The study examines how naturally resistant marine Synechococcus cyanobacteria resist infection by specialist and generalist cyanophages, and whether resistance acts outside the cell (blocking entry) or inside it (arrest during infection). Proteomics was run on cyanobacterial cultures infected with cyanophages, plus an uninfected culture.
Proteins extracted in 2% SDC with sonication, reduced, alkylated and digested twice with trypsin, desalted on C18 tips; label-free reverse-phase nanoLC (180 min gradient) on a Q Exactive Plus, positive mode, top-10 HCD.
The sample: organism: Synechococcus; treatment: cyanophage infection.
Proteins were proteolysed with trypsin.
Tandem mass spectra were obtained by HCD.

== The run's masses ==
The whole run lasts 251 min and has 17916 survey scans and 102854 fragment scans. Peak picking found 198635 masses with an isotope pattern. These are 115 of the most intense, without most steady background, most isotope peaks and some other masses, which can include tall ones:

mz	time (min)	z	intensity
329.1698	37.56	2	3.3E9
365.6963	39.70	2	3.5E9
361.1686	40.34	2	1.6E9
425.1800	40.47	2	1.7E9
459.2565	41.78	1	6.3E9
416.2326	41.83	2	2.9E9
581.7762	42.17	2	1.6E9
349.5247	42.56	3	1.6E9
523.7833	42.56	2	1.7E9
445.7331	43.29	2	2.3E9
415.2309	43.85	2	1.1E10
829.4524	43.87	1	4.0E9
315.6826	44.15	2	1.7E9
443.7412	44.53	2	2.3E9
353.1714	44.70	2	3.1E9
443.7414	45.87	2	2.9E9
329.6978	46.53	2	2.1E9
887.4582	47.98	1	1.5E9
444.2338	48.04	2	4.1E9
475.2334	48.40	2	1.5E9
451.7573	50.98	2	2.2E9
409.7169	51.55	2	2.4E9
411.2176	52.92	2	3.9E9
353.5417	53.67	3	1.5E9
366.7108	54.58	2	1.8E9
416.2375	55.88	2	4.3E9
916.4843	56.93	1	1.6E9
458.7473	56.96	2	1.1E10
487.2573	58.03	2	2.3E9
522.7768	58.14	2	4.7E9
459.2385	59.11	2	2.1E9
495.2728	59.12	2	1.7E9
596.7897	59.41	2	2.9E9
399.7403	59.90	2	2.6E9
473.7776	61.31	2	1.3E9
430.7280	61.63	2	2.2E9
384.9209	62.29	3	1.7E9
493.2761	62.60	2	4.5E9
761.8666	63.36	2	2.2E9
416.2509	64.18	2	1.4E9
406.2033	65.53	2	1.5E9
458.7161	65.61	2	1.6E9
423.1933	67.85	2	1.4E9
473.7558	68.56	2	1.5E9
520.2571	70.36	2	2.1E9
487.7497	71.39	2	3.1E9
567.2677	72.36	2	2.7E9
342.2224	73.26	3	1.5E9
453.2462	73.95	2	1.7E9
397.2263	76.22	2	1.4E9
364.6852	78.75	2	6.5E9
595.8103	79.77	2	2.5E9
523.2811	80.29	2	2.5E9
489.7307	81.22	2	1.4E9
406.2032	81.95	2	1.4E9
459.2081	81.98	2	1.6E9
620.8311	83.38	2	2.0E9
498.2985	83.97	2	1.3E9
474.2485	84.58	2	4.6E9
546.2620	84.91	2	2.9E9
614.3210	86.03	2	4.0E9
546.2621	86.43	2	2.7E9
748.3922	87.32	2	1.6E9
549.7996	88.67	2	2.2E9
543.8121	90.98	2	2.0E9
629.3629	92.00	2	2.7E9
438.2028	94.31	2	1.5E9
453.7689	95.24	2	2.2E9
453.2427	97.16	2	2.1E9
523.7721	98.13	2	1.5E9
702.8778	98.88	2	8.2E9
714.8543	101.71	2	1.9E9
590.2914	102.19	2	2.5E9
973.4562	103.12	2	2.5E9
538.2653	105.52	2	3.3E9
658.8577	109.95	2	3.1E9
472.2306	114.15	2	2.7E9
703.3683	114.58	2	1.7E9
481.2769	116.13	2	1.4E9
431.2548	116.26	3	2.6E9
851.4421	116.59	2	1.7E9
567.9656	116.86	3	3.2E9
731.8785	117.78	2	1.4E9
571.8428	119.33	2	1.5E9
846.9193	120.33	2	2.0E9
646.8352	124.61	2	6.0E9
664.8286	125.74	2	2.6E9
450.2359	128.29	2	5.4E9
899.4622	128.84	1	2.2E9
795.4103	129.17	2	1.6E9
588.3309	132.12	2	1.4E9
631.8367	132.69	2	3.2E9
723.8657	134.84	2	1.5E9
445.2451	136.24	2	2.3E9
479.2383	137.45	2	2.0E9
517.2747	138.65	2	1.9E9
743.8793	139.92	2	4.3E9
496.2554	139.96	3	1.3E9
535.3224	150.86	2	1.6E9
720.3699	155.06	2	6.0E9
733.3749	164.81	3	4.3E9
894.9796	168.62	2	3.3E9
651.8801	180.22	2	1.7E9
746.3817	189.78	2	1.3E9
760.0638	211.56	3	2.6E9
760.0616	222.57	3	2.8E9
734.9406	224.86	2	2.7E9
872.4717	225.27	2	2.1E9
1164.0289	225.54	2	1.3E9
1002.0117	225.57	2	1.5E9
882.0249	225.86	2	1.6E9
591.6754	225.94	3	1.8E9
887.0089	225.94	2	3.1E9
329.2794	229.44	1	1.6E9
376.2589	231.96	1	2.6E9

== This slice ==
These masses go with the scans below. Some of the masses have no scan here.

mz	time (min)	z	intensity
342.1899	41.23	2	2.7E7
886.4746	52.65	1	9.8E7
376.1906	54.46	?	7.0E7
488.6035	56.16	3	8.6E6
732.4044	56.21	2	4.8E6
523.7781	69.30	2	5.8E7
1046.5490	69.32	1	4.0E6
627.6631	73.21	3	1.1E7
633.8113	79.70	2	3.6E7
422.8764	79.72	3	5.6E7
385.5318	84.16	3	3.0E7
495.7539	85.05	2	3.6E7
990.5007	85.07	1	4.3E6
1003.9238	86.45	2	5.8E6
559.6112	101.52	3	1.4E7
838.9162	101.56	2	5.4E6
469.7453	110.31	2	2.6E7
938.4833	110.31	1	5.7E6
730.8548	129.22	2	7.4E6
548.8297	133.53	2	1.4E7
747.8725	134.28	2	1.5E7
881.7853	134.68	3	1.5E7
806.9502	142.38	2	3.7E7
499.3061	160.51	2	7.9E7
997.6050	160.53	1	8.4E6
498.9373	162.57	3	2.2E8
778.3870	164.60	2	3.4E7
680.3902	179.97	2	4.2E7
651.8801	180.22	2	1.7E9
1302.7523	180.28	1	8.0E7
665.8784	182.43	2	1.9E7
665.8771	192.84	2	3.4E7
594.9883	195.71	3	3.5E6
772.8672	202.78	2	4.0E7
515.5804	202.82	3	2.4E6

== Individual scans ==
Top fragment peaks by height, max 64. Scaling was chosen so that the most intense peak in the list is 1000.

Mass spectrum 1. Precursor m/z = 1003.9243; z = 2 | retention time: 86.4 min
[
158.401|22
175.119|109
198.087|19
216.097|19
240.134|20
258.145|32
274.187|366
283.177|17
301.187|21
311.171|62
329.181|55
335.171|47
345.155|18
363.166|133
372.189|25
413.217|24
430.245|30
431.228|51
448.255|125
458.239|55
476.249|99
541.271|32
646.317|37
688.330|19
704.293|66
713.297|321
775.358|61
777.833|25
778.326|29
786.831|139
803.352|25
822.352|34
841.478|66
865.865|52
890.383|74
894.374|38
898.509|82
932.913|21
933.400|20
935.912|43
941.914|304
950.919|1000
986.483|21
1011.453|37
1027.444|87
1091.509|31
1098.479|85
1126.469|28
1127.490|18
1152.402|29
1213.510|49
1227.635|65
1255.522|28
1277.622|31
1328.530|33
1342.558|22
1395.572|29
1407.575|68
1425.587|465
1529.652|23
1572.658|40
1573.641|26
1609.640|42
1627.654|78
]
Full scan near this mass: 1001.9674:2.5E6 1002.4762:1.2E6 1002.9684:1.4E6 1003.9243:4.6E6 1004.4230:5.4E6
Top candidate: not identified

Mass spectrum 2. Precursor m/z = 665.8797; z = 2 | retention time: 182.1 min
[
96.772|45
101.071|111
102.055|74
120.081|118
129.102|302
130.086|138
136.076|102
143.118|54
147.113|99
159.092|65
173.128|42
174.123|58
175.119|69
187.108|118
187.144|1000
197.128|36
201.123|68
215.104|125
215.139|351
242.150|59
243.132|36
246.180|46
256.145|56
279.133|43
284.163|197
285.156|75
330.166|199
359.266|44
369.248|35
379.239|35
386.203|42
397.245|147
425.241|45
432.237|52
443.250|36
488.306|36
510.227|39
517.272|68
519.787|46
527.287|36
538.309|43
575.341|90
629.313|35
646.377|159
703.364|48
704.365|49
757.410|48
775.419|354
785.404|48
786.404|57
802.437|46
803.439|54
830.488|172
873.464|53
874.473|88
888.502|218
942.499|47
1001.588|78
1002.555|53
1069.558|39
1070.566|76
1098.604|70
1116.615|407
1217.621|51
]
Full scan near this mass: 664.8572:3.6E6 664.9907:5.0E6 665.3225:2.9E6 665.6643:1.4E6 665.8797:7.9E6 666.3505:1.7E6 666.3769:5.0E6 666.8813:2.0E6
Top candidate: TLS[Formyl]LLEASELVK [0.90]
Peak annotations: y1 147.113 | y2 246.180 | y3 359.266 | y4 488.306 | y5 575.341 | y6 646.377 | y7 775.419 | y8 888.502 | y9 1001.588 | y10 1116.615 | b2 215.139 | b3 330.166 | b4 443.250 | y1-H2O 129.102 | y1-NH3 130.086 | y7-H2O 757.410 | y10-H2O 1098.604 | b2-H2O 197.128 | b4-H2O 425.241 | a2 187.144 | internal LE 243.132 | imm E 102.055

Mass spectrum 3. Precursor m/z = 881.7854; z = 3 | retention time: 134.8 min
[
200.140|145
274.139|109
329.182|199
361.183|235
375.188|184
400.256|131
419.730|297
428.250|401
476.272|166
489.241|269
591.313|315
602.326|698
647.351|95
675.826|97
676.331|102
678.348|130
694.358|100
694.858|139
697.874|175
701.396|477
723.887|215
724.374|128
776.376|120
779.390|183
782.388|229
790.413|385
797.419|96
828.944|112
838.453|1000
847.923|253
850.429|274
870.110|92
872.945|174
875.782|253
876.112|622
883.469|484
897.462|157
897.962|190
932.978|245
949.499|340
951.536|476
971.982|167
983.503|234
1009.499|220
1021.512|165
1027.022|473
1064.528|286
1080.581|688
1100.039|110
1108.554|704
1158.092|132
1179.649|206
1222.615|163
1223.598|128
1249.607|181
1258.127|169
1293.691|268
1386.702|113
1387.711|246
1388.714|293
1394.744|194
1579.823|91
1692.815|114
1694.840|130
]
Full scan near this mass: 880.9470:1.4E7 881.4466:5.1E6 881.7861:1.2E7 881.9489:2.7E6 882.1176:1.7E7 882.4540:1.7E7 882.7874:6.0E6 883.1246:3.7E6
Top candidate: unidentified

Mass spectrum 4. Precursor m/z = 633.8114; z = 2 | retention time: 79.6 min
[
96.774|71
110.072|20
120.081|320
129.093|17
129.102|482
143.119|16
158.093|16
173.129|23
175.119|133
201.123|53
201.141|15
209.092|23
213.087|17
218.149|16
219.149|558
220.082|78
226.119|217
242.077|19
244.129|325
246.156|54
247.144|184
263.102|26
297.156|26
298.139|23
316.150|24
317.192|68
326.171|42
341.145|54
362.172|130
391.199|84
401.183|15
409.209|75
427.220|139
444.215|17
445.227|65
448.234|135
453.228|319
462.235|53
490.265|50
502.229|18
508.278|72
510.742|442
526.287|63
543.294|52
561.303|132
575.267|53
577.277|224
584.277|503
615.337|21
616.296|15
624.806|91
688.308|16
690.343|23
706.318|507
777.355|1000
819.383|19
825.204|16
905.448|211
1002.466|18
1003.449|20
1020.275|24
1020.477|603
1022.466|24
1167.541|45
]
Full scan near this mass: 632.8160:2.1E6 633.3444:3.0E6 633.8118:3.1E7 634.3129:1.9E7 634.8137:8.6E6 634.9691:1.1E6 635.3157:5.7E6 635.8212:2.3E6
Top candidate: VFDKAEEMAAR [0.99]
Peak annotations: y1 175.119 | y2 246.156 | y3 317.192 | y4 448.234 | y5 577.277 | y6 706.318 | y7 777.355 | y8 905.448 | y8++ 453.228 | y9 1020.477 | y9++ 510.742 | y10 1167.541 | y10++ 584.277 | b2 247.144 | b3 362.172 | b4 490.265 | b5 561.303 | b6 690.343 | b7 819.383 | y1-NH3 158.093 | y6-H2O 688.308 | y9-H2O 1002.466 | y10-H2O++ 575.267 | b5-H2O 543.294 | b9-H2O 1003.449 | b9-H2O++ 502.229 | a2 219.149 | precursor-H2O++ 624.806 | internal DK 244.129 | internal FD 263.102 | internal FDK 391.199 | internal FDKA 462.235 | imm F 120.081

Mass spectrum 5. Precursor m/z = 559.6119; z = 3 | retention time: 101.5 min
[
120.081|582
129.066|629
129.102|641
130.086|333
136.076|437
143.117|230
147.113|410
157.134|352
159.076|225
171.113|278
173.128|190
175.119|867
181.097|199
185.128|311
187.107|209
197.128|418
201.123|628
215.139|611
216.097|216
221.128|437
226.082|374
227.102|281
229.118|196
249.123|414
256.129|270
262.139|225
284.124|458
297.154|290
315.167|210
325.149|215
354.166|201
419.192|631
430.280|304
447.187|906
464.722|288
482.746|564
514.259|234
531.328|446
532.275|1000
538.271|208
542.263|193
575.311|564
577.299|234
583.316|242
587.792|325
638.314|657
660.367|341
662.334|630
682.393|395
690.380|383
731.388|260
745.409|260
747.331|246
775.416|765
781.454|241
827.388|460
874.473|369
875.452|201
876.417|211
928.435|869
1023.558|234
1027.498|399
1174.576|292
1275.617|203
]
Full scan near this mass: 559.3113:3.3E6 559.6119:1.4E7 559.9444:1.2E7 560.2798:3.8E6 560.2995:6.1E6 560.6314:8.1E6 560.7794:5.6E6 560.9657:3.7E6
Top candidate: AGSSVTFVTGHEEIDK [0.99]
Peak annotations: y1 147.113 | y2 262.139 | y7 827.388 | y8 928.435 | y8++ 464.722 | y9 1027.498 | y9++ 514.259 | y10 1174.576 | y10++ 587.792 | y11 1275.617 | y11++ 638.314 | b2 129.066 | b3 216.097 | y1-H2O 129.102 | y1-NH3 130.086 | imm F 120.081

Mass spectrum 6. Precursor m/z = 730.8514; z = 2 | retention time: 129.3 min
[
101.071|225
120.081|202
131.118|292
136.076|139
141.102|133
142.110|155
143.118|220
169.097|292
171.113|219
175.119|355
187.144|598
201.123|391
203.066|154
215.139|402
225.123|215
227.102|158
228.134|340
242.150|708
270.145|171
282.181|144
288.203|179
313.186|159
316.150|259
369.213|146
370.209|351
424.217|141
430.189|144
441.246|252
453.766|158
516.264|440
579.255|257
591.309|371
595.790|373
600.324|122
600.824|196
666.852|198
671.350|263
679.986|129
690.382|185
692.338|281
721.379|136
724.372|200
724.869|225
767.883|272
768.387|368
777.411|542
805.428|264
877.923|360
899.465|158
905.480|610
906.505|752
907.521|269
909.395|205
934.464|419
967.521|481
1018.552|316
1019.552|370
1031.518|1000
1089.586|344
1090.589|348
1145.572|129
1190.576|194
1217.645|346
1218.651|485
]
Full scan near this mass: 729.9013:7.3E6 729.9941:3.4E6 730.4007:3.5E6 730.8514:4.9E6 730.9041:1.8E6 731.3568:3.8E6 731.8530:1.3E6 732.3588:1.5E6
Top candidate: SDLNPELLEQM[Oxidation]R [0.90]
Peak annotations: y1 175.119 | y4 579.255 | y5 692.338 | y6 805.428 | y7 934.464 | y8 1031.518 | y8++ 516.264 | b2 203.066 | b3 316.150 | b4 430.189 | y8-CH4SO 967.521 | imm Q 101.071

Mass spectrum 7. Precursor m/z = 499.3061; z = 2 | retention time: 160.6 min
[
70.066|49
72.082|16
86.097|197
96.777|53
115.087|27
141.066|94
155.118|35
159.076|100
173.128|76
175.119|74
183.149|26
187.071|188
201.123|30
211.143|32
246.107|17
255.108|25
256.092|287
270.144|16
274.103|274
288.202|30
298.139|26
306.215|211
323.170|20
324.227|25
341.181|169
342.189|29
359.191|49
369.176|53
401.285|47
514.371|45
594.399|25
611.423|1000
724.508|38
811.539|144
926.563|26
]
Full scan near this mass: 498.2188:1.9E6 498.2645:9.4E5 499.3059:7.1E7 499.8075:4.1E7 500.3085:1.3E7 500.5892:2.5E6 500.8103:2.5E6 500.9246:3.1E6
Top candidate: SDALPLLLR [0.95]
Peak annotations: y1 175.119 | y2 288.202 | y3 401.285 | y4 514.371 | y5 611.423 | y5++ 306.215 | y6 724.508 | b3 274.103 | y5-NH3 594.399 | b3-H2O 256.092 | b4-H2O 369.176 | a3 246.107 | internal DA-CO 159.076 | internal LP-CO 183.149 | internal DA 187.071 | internal LP 211.143 | internal LPL 324.227 | imm P 70.066 | imm L/I 86.097

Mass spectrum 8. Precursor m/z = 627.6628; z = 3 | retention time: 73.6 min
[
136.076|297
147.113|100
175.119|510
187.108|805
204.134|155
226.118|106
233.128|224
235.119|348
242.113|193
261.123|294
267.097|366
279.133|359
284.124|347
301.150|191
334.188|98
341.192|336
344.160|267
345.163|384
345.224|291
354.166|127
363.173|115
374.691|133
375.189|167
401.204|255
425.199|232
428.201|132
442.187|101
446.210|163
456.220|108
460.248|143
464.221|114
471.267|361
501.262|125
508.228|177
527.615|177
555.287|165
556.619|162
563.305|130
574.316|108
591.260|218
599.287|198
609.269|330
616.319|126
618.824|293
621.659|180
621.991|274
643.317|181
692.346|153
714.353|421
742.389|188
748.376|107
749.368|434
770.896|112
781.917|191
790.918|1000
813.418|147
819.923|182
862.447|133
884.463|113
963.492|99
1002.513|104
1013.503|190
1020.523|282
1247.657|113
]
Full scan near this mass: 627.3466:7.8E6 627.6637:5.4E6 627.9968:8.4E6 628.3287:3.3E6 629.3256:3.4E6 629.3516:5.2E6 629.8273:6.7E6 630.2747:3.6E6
Top candidate: NK[Carboxymethyl]PHVNIGTIGHVDHGK [0.75] / anything else [0.25]
Peak annotations: y1 147.113 | y2 204.134 | y3 341.192 | y4 456.220 | y5 555.287 | y6 692.346 | y7 749.368 | y7++ 375.189 | y8 862.447 | y9 963.492 | y10 1020.523 | y12 1247.657 | y14++ 742.389 | y15++ 790.918 | y15+++ 527.615 | b2 301.150 | b6 748.376 | b6++ 374.691 | b14++ 770.896 | y2-NH3 187.108 | y15-H2O++ 781.917 | b2-NH3 284.124 | b5-H2O 616.319 | b9-H2O++ 501.262 | precursor-H2O+++ 621.659 | precursor-NH3+++ 621.991 | internal PH 235.119 | internal PHV 334.188

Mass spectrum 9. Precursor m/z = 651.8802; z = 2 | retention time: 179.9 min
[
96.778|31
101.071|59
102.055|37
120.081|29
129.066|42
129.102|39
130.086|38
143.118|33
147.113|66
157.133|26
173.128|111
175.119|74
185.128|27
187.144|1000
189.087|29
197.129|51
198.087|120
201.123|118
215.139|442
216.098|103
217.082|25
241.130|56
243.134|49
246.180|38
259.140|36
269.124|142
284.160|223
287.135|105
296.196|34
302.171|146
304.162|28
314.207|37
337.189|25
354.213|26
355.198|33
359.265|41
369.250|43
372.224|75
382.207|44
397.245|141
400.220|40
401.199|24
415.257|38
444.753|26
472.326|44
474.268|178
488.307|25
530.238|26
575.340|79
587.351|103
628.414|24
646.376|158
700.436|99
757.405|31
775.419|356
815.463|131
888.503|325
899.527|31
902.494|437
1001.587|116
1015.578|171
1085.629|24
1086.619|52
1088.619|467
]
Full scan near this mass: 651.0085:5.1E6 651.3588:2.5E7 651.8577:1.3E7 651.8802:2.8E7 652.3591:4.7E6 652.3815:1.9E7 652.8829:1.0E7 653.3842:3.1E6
Relative to scan 2, the neutral mass is about 28.00 Da lighter. The peaks in common include that scan's y2, y3, y4, y5, y6, y7, y8 and y9. Moved by the same mass: that scan's b3 to 302.171, b4 to 415.257, y10 to 1088.619.
Top candidate: TLSLLEASELVK [0.99]
Peak annotations: y1 147.113 | y2 246.180 | y3 359.265 | y4 488.307 | y5 575.340 | y6 646.376 | y7 775.419 | y8 888.503 | y8++ 444.753 | y9 1001.587 | y10 1088.619 | b2 215.139 | b3 302.171 | b4 415.257 | y1-H2O 129.102 | y1-NH3 130.086 | y7-H2O 757.405 | b2-H2O 197.129 | b3-H2O 284.160 | b4-H2O 397.245 | a2 187.144 | internal LS-CO 173.128 | internal SE-CO 189.087 | internal LS 201.123 | internal SE 217.082 | internal LE 243.134 | internal LSL-H2O 296.196 | internal LSL 314.207 | imm E 102.055

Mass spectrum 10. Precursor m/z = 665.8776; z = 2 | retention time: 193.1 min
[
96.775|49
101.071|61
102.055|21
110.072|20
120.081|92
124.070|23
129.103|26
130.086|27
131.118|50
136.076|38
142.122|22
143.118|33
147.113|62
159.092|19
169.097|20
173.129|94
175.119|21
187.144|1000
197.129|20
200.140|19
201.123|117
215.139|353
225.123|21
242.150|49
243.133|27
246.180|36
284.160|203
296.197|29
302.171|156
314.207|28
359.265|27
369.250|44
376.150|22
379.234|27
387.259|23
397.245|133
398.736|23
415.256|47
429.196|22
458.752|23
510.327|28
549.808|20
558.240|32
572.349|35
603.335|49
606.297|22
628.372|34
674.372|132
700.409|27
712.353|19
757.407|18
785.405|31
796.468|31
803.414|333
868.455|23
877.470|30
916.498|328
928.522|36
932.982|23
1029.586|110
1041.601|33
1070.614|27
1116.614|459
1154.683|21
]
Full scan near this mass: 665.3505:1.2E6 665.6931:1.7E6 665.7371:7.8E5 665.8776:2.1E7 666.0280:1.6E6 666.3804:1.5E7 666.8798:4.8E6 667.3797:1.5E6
The same precursor as scan 2, but 11 min later. A modification may sit on another residue here, which would move the fragments between the two sites. Shared peaks include that scan's b2, y1, y2, y3 and y10.
Top candidate: TLSLLEAS[Formyl]ELVK [0.85] / anything else [0.15]
Peak annotations: y1 147.113 | y2 246.180 | y3 359.265 | y5 603.335 | y6 674.372 | y7 803.414 | y8 916.498 | y8++ 458.752 | y9 1029.586 | y10 1116.614 | b2 215.139 | b3 302.171 | b4 415.256 | y1-H2O 129.103 | y1-NH3 130.086 | y7-H2O 785.405 | y10-H2O++ 549.808 | b2-H2O 197.129 | b3-H2O 284.160 | b4-H2O 397.245 | b5-H2O 510.327 | a2 187.144 | a4 387.259 | internal LS-CO 173.129 | internal LS 201.123 | internal LE-H2O 225.123 | internal LE 243.133 | internal LSL-H2O 296.197 | internal LSL 314.207 | internal LEAS[Formyl] 429.196 | imm E 102.055

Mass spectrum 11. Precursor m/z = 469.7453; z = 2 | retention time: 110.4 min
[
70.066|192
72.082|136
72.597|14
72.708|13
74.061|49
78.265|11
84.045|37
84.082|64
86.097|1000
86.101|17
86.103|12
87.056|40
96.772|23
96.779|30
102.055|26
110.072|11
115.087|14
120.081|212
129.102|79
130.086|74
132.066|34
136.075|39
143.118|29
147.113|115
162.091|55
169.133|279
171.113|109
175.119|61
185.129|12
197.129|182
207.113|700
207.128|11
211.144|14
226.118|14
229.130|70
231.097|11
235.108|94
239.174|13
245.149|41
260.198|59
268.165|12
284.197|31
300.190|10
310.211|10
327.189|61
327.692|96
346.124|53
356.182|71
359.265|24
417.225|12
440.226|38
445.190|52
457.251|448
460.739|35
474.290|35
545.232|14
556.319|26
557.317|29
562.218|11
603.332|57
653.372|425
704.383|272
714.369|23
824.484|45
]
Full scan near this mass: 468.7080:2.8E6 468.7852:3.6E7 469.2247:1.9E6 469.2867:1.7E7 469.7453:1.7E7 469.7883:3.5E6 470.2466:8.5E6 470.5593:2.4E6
Top candidate: SFTEDVLK [0.99]
Peak annotations: y1 147.113 | y2 260.198 | y3 359.265 | y4 474.290 | y5 603.332 | y6 704.383 | b2 235.108 | y1-H2O 129.102 | y1-NH3 130.086 | y7-H2O++ 417.225 | b5-H2O 562.218 | a2 207.113 | precursor-H2O++ 460.739 | internal TE 231.097 | internal TED 346.124 | internal TEDV 445.190 | imm V 72.082 | imm T 74.061 | imm E-H2O 84.045 | imm K-NH3 84.082 | imm L/I 86.097 | imm E 102.055 | imm F 120.081

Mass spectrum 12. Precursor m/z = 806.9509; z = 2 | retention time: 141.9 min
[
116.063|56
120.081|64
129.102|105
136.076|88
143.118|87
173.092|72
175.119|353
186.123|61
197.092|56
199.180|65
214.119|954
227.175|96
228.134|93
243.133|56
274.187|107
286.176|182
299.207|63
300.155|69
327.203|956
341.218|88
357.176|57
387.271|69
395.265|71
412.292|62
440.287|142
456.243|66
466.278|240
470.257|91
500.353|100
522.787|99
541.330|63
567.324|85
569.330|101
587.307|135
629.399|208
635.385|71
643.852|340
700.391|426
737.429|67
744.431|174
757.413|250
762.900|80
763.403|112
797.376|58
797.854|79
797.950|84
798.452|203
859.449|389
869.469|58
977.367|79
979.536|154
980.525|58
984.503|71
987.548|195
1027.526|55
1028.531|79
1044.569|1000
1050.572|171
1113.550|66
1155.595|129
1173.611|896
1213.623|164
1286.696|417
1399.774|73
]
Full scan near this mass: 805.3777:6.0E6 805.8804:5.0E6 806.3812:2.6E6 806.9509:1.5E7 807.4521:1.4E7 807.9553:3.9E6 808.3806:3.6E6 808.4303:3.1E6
Top candidate: not identified

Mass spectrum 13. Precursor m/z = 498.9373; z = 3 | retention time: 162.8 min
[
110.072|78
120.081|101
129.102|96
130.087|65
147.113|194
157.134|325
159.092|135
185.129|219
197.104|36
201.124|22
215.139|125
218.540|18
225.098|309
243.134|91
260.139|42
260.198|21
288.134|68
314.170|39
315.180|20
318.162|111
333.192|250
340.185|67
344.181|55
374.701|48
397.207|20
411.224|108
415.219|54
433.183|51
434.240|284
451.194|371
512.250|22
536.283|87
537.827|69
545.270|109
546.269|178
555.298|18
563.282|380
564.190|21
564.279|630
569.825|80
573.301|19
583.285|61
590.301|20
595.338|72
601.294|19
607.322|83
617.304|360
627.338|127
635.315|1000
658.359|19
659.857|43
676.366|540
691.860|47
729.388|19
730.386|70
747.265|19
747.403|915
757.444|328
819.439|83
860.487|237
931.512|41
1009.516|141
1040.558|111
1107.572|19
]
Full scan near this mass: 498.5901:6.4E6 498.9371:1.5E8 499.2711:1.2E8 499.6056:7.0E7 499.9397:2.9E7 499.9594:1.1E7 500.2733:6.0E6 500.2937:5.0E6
Top candidate: HSPELAIALETWK [0.99]
Peak annotations: y1 147.113 | y2 333.192 | y3 434.240 | y4 563.282 | y5 676.366 | y6 747.403 | y7 860.487 | b2 225.098 | b4 451.194 | b5 564.279 | b6 635.315 | b6++ 318.162 | b7++ 374.701 | b8 819.439 | y1-H2O 129.102 | y1-NH3 130.087 | y2-H2O 315.180 | y4-H2O 545.270 | y5-H2O 658.359 | y6-H2O 729.388 | y11-NH3++ 627.338 | b4-H2O 433.183 | b5-H2O 546.269 | b6-H2O 617.304 | b7-H2O 730.386 | a2 197.104 | a5 536.283 | a6 607.322 | internal LA-CO 157.134 | internal LA 185.129 | internal EL-CO 215.139 | internal EL 243.134 | internal TW-CO 260.139 | internal TW 288.134 | internal ELA 314.170 | internal PEL 340.185 | internal LET 344.181 | internal PELA 411.224 | internal ALET 415.219 | imm H 110.072 | imm W 159.092

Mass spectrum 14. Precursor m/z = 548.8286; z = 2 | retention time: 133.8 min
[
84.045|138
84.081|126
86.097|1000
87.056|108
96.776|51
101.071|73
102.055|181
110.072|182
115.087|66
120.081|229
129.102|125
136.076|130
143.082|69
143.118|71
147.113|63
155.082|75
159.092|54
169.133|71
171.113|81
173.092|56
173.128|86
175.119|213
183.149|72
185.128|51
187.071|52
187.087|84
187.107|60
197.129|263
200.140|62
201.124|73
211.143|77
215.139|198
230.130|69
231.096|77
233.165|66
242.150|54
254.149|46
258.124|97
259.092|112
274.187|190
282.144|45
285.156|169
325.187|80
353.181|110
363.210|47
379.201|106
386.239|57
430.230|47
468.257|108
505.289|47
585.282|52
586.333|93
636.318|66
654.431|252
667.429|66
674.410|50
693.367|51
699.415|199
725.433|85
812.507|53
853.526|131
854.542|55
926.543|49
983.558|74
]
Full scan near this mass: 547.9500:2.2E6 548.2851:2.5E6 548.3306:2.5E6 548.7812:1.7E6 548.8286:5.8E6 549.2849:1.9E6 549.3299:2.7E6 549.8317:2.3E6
Top candidate: LGNLLRPLNS [0.90]
Peak annotations: y4 430.230 | y5 586.333 | y6 699.415 | y7 812.507 | y8 926.543 | y9 983.558 | b2 171.113 | b3 285.156 | b6 667.429 | a2 143.118 | internal PLN 325.187 | imm L/I 86.097 | imm N 87.056

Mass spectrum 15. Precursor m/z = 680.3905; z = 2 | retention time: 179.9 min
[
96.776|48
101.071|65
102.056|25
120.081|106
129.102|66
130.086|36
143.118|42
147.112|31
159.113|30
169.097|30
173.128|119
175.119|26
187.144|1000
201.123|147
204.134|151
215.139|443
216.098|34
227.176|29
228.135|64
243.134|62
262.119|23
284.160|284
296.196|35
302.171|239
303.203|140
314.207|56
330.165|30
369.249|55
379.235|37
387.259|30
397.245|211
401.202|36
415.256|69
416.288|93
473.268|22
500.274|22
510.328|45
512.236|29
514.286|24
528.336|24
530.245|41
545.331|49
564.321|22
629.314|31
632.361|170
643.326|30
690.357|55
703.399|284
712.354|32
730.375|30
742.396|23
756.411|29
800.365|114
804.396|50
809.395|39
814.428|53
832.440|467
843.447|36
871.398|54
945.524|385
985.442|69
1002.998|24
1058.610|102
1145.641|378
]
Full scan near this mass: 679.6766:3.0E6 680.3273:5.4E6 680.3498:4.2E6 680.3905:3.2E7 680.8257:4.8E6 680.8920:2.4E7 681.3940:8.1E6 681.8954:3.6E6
Top candidate: unidentified

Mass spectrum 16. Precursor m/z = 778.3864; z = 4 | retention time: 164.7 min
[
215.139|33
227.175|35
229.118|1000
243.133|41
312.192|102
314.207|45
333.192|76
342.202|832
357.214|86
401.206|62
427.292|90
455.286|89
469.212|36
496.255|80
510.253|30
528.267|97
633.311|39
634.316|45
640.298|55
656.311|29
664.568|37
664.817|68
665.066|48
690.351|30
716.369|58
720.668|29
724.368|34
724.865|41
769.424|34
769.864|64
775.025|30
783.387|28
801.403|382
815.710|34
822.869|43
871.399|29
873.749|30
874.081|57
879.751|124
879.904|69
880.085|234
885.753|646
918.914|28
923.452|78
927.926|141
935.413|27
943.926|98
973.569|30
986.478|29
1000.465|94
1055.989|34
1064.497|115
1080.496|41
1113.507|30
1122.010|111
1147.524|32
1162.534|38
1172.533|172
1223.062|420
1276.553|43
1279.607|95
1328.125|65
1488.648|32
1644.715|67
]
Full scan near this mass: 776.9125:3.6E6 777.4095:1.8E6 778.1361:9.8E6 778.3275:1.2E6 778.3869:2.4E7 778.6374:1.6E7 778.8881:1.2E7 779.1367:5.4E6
Top candidate: no peptide assigned

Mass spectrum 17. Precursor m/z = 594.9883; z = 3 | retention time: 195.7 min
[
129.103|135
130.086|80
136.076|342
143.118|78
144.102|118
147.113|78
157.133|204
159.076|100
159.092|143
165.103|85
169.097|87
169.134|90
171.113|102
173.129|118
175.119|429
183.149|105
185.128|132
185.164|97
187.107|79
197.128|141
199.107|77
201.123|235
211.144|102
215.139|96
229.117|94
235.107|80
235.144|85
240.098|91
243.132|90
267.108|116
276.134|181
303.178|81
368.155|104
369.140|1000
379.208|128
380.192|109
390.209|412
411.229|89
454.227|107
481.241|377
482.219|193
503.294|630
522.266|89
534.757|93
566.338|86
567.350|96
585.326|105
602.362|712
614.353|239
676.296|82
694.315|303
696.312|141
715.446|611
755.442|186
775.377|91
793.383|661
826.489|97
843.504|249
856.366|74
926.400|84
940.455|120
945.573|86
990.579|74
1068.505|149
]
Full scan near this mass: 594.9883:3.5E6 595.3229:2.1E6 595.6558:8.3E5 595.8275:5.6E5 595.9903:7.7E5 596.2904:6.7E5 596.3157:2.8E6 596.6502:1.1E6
Top candidate: EHIAAGDVFQLVLSQR [0.65] / EHIAAGDVFQLVISQR [0.35]
The sequence fits with Ile and with Leu.
Peak annotations (best match): y1 175.119 | y2 303.178 | y3 390.209 | y4 503.294 | y5 602.362 | y6 715.446 | y7 843.504 | y8 990.579 | b2 267.108 | b3 380.192 | b5 522.266 | b7 694.315 | b8 793.383 | b9 940.455 | b10 1068.505 | b10++ 534.757 | b8-H2O 775.377 | internal IA-CO 157.133 | internal LS-CO 173.129 | internal IA 185.128 | internal LS 201.123 | internal FQ 276.134

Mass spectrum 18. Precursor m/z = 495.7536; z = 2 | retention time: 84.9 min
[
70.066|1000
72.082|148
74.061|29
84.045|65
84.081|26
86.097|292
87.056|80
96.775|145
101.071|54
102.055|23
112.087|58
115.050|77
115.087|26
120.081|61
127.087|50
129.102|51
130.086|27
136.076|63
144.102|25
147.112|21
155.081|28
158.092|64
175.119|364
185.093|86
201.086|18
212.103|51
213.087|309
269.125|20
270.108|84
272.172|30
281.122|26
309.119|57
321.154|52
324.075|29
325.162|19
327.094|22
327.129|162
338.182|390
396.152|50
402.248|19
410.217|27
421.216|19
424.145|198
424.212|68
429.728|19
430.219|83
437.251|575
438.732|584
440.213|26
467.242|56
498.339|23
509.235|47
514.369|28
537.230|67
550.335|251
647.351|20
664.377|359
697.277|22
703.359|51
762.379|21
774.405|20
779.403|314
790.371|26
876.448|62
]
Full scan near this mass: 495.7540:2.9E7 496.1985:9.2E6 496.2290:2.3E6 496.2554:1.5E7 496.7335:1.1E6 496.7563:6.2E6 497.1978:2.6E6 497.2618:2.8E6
Top candidate: GGPDNLVYR [0.99]
Peak annotations: y1 175.119 | y2 338.182 | y3 437.251 | y4 550.335 | y5 664.377 | y6 779.403 | y7++ 438.732 | y8++ 467.242 | b2 115.050 | b3 212.103 | b4 327.129 | y1-NH3 158.092 | y2-NH3 321.154 | y5-NH3 647.351 | y6-NH3 762.379 | y7-H2O++ 429.728 | y7-NH3++ 430.219 | b4-H2O 309.119 | b5-NH3 424.145 | b6-NH3 537.230 | a2 87.056 | internal GP-CO 127.087 | internal GP 155.081 | internal PD-CO 185.093 | internal PD 213.087 | internal GPD 270.108 | internal PDNL 440.213 | imm P 70.066 | imm V 72.082 | imm L/I 86.097 | imm R-NH3 112.087 | imm Y 136.076

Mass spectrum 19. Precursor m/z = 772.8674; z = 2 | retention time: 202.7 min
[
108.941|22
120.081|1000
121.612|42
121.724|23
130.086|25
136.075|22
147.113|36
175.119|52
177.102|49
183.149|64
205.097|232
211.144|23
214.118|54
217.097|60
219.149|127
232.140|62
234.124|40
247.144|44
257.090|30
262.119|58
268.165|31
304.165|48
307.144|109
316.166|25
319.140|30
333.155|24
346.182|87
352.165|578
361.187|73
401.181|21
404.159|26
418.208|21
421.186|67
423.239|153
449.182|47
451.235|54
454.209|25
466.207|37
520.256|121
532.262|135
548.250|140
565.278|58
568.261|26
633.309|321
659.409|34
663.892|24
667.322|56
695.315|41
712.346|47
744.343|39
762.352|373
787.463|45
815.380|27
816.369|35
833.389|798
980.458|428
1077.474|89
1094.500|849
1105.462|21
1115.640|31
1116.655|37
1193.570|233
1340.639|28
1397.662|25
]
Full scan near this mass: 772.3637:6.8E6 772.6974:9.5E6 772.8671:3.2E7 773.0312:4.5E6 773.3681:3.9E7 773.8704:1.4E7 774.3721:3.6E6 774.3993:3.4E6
Top candidate: FGFVNFAETWNGR [0.99]
Peak annotations: y1 175.119 | y2 232.140 | y3 346.182 | y4 532.262 | y5 633.309 | y6 762.352 | y7 833.389 | y8 980.458 | y9 1094.500 | y10 1193.570 | y11 1340.639 | y12 1397.662 | b2 205.097 | b3 352.165 | b4 451.235 | b5 565.278 | b6 712.346 | y6-H2O 744.343 | y7-H2O 815.380 | y7-NH3 816.369 | y9-NH3 1077.474 | b5-NH3 548.250 | b6-NH3 695.315 | a2 177.102 | a4 423.239 | internal VN 214.118 | internal FV-CO 219.149 | internal NF-CO 234.124 | internal FV 247.144 | internal NF 262.119 | internal GFV 304.165 | internal NFA 333.155 | internal FVN 361.187 | internal GFVN 418.208 | imm F 120.081

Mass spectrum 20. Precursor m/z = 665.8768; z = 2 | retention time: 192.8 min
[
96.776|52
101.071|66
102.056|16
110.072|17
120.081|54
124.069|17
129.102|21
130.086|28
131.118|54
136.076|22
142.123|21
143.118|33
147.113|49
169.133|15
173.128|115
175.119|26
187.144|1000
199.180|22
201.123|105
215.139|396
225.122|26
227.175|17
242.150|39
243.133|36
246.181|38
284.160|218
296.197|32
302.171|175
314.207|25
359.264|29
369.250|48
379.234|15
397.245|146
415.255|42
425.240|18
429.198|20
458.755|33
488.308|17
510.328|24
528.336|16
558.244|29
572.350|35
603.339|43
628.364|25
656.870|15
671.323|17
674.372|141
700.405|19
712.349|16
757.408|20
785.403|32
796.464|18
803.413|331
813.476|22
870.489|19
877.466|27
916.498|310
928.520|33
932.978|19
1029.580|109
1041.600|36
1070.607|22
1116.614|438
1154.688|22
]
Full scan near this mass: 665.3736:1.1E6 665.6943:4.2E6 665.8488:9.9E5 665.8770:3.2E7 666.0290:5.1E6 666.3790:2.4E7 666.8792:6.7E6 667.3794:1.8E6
Same precursor as scan 10 and at about the same time. Recurring here: scan 10's y3, y5, y6, y7, y8, y8++, y9 and y10.
Top candidate: TLSLLEAS[Formyl]ELVK [0.90]
Peak annotations: y1 147.113 | y2 246.181 | y3 359.264 | y4 488.308 | y5 603.339 | y6 674.372 | y7 803.413 | y8 916.498 | y8++ 458.755 | y9 1029.580 | y10 1116.614 | b2 215.139 | b3 302.171 | b4 415.255 | b5 528.336 | y1-H2O 129.102 | y1-NH3 130.086 | y7-H2O 785.403 | b3-H2O 284.160 | b4-H2O 397.245 | b5-H2O 510.328 | a2 187.144 | precursor-H2O++ 656.870 | internal LS-CO 173.128 | internal LL-CO 199.180 | internal LS 201.123 | internal LE-H2O 225.122 | internal LL 227.175 | internal LE 243.133 | internal LSL-H2O 296.197 | internal LSL 314.207 | internal LEAS[Formyl] 429.198 | imm E 102.056

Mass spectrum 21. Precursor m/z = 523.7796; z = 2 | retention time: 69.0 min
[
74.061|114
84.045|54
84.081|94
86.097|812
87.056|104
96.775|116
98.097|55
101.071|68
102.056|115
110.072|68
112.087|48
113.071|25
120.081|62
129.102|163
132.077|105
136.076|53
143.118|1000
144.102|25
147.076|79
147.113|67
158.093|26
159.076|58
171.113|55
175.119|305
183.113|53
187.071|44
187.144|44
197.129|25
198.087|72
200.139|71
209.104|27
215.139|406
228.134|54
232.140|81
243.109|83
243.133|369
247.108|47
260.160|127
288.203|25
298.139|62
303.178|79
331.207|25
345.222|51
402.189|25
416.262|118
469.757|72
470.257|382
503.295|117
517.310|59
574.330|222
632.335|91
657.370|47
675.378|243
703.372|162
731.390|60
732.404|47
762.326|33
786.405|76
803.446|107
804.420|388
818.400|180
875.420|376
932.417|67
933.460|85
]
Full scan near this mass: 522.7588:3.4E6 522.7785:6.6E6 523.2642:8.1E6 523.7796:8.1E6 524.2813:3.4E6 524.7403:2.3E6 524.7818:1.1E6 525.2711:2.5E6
Top candidate: LEETGTALGR [0.99]
Peak annotations: y1 175.119 | y2 232.140 | y3 345.222 | y4 416.262 | y5 517.310 | y6 574.330 | y7 675.378 | y8 804.420 | y9 933.460 | b2 243.133 | y1-NH3 158.093 | y7-H2O 657.370 | y8-H2O 786.405 | a2 215.139 | imm T 74.061 | imm E-H2O 84.045 | imm L/I 86.097 | imm E 102.056 | imm R-NH3 112.087

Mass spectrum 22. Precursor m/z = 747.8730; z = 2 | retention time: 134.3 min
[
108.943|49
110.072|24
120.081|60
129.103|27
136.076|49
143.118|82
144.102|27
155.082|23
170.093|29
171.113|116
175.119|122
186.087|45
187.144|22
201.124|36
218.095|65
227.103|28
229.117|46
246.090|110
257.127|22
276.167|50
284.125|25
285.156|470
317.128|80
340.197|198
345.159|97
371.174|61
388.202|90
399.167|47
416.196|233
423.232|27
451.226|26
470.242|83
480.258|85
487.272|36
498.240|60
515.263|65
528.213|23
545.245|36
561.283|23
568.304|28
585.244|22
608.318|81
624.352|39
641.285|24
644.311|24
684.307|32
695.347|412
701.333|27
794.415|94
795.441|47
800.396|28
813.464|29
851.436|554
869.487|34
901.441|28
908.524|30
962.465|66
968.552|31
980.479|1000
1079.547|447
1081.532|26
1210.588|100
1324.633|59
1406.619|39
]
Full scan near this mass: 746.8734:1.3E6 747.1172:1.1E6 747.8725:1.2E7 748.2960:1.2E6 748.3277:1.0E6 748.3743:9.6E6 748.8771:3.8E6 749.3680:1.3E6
Top candidate: VANMVEGVSQGFTR [0.99]
Peak annotations: y1 175.119 | y2 276.167 | y3 423.232 | y4 480.258 | y5 608.318 | y6 695.347 | y7 794.415 | y8 851.436 | y9 980.479 | y10 1079.547 | y11 1210.588 | y12 1324.633 | b2 171.113 | b3 285.156 | b4 416.196 | b5 515.263 | b6 644.311 | b7 701.333 | b8 800.396 | y9-H2O 962.465 | b4-NH3 399.167 | b5-NH3 498.240 | b7-NH3 684.307 | a2 143.118 | a4 388.202 | a5 487.272 | internal AN 186.087 | internal VE-CO 201.124 | internal NM-CO 218.095 | internal VE 229.117 | internal NM 246.090 | internal ANM 317.128 | internal NMV 345.159 | imm F 120.081

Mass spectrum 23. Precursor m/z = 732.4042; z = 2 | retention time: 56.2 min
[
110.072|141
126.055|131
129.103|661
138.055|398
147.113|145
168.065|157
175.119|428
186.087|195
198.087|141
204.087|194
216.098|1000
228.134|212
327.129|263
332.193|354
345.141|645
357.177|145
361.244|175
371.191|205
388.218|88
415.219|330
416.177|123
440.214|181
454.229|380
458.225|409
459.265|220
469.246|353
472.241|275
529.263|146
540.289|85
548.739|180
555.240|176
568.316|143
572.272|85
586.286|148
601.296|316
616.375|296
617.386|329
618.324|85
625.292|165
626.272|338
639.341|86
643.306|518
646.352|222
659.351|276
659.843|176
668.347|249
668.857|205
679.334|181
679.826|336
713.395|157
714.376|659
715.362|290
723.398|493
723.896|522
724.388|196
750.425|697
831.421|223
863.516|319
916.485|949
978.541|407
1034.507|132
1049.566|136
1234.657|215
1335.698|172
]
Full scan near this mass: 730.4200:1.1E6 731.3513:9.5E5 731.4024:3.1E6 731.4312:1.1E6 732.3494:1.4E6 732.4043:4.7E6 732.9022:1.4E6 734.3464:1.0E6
Top candidate: KTANADLPLAHGQK [0.99]
Peak annotations: y1 147.113 | y3 332.193 | y4 469.246 | y5 540.289 | y7 750.425 | y8 863.516 | y9 978.541 | y10 1049.566 | y12 1234.657 | y13 1335.698 | y13++ 668.347 | b6 601.296 | b7 714.376 | b13++ 659.351 | y1-H2O 129.103 | y13-NH3++ 659.843 | precursor-H2O++ 723.398 | precursor-NH3++ 723.896 | imm H 110.072

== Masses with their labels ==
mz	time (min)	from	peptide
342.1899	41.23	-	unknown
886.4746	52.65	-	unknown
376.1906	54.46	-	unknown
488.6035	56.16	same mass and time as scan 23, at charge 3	KTANADLPLAHGQK
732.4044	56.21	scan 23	KTANADLPLAHGQK
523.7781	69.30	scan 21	LEETGTALGR
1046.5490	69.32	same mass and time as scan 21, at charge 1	LEETGTALGR
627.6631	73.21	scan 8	NK[Carboxymethyl]PHVNIGTIGHVDHGK (uncertain)
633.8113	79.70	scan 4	VFDKAEEMAAR
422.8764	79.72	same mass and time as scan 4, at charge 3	VFDKAEEMAAR
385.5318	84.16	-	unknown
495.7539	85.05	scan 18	GGPDNLVYR
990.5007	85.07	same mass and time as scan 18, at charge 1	GGPDNLVYR
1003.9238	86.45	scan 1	unknown
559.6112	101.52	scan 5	AGSSVTFVTGHEEIDK
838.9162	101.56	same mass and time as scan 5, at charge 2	AGSSVTFVTGHEEIDK
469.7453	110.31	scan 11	SFTEDVLK
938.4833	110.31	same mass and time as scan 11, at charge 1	SFTEDVLK
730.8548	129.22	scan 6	SDLNPELLEQM[Oxidation]R
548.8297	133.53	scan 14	LGNLLRPLNS
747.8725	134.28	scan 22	VANMVEGVSQGFTR
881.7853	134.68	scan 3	unknown
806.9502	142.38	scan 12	unknown
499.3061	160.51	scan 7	SDALPLLLR
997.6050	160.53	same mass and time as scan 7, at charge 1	SDALPLLLR
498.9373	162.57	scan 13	HSPELAIALETWK
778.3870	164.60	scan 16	unknown
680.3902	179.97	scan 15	unknown
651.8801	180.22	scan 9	TLSLLEASELVK
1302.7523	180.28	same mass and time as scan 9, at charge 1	TLSLLEASELVK
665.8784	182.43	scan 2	TLS[Formyl]LLEASELVK
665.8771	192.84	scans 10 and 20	TLSLLEAS[Formyl]ELVK
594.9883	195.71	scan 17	EHIAAGDVFQLVLSQR (I or L uncertain)
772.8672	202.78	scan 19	FGFVNFAETWNGR
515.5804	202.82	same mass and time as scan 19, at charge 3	FGFVNFAETWNGR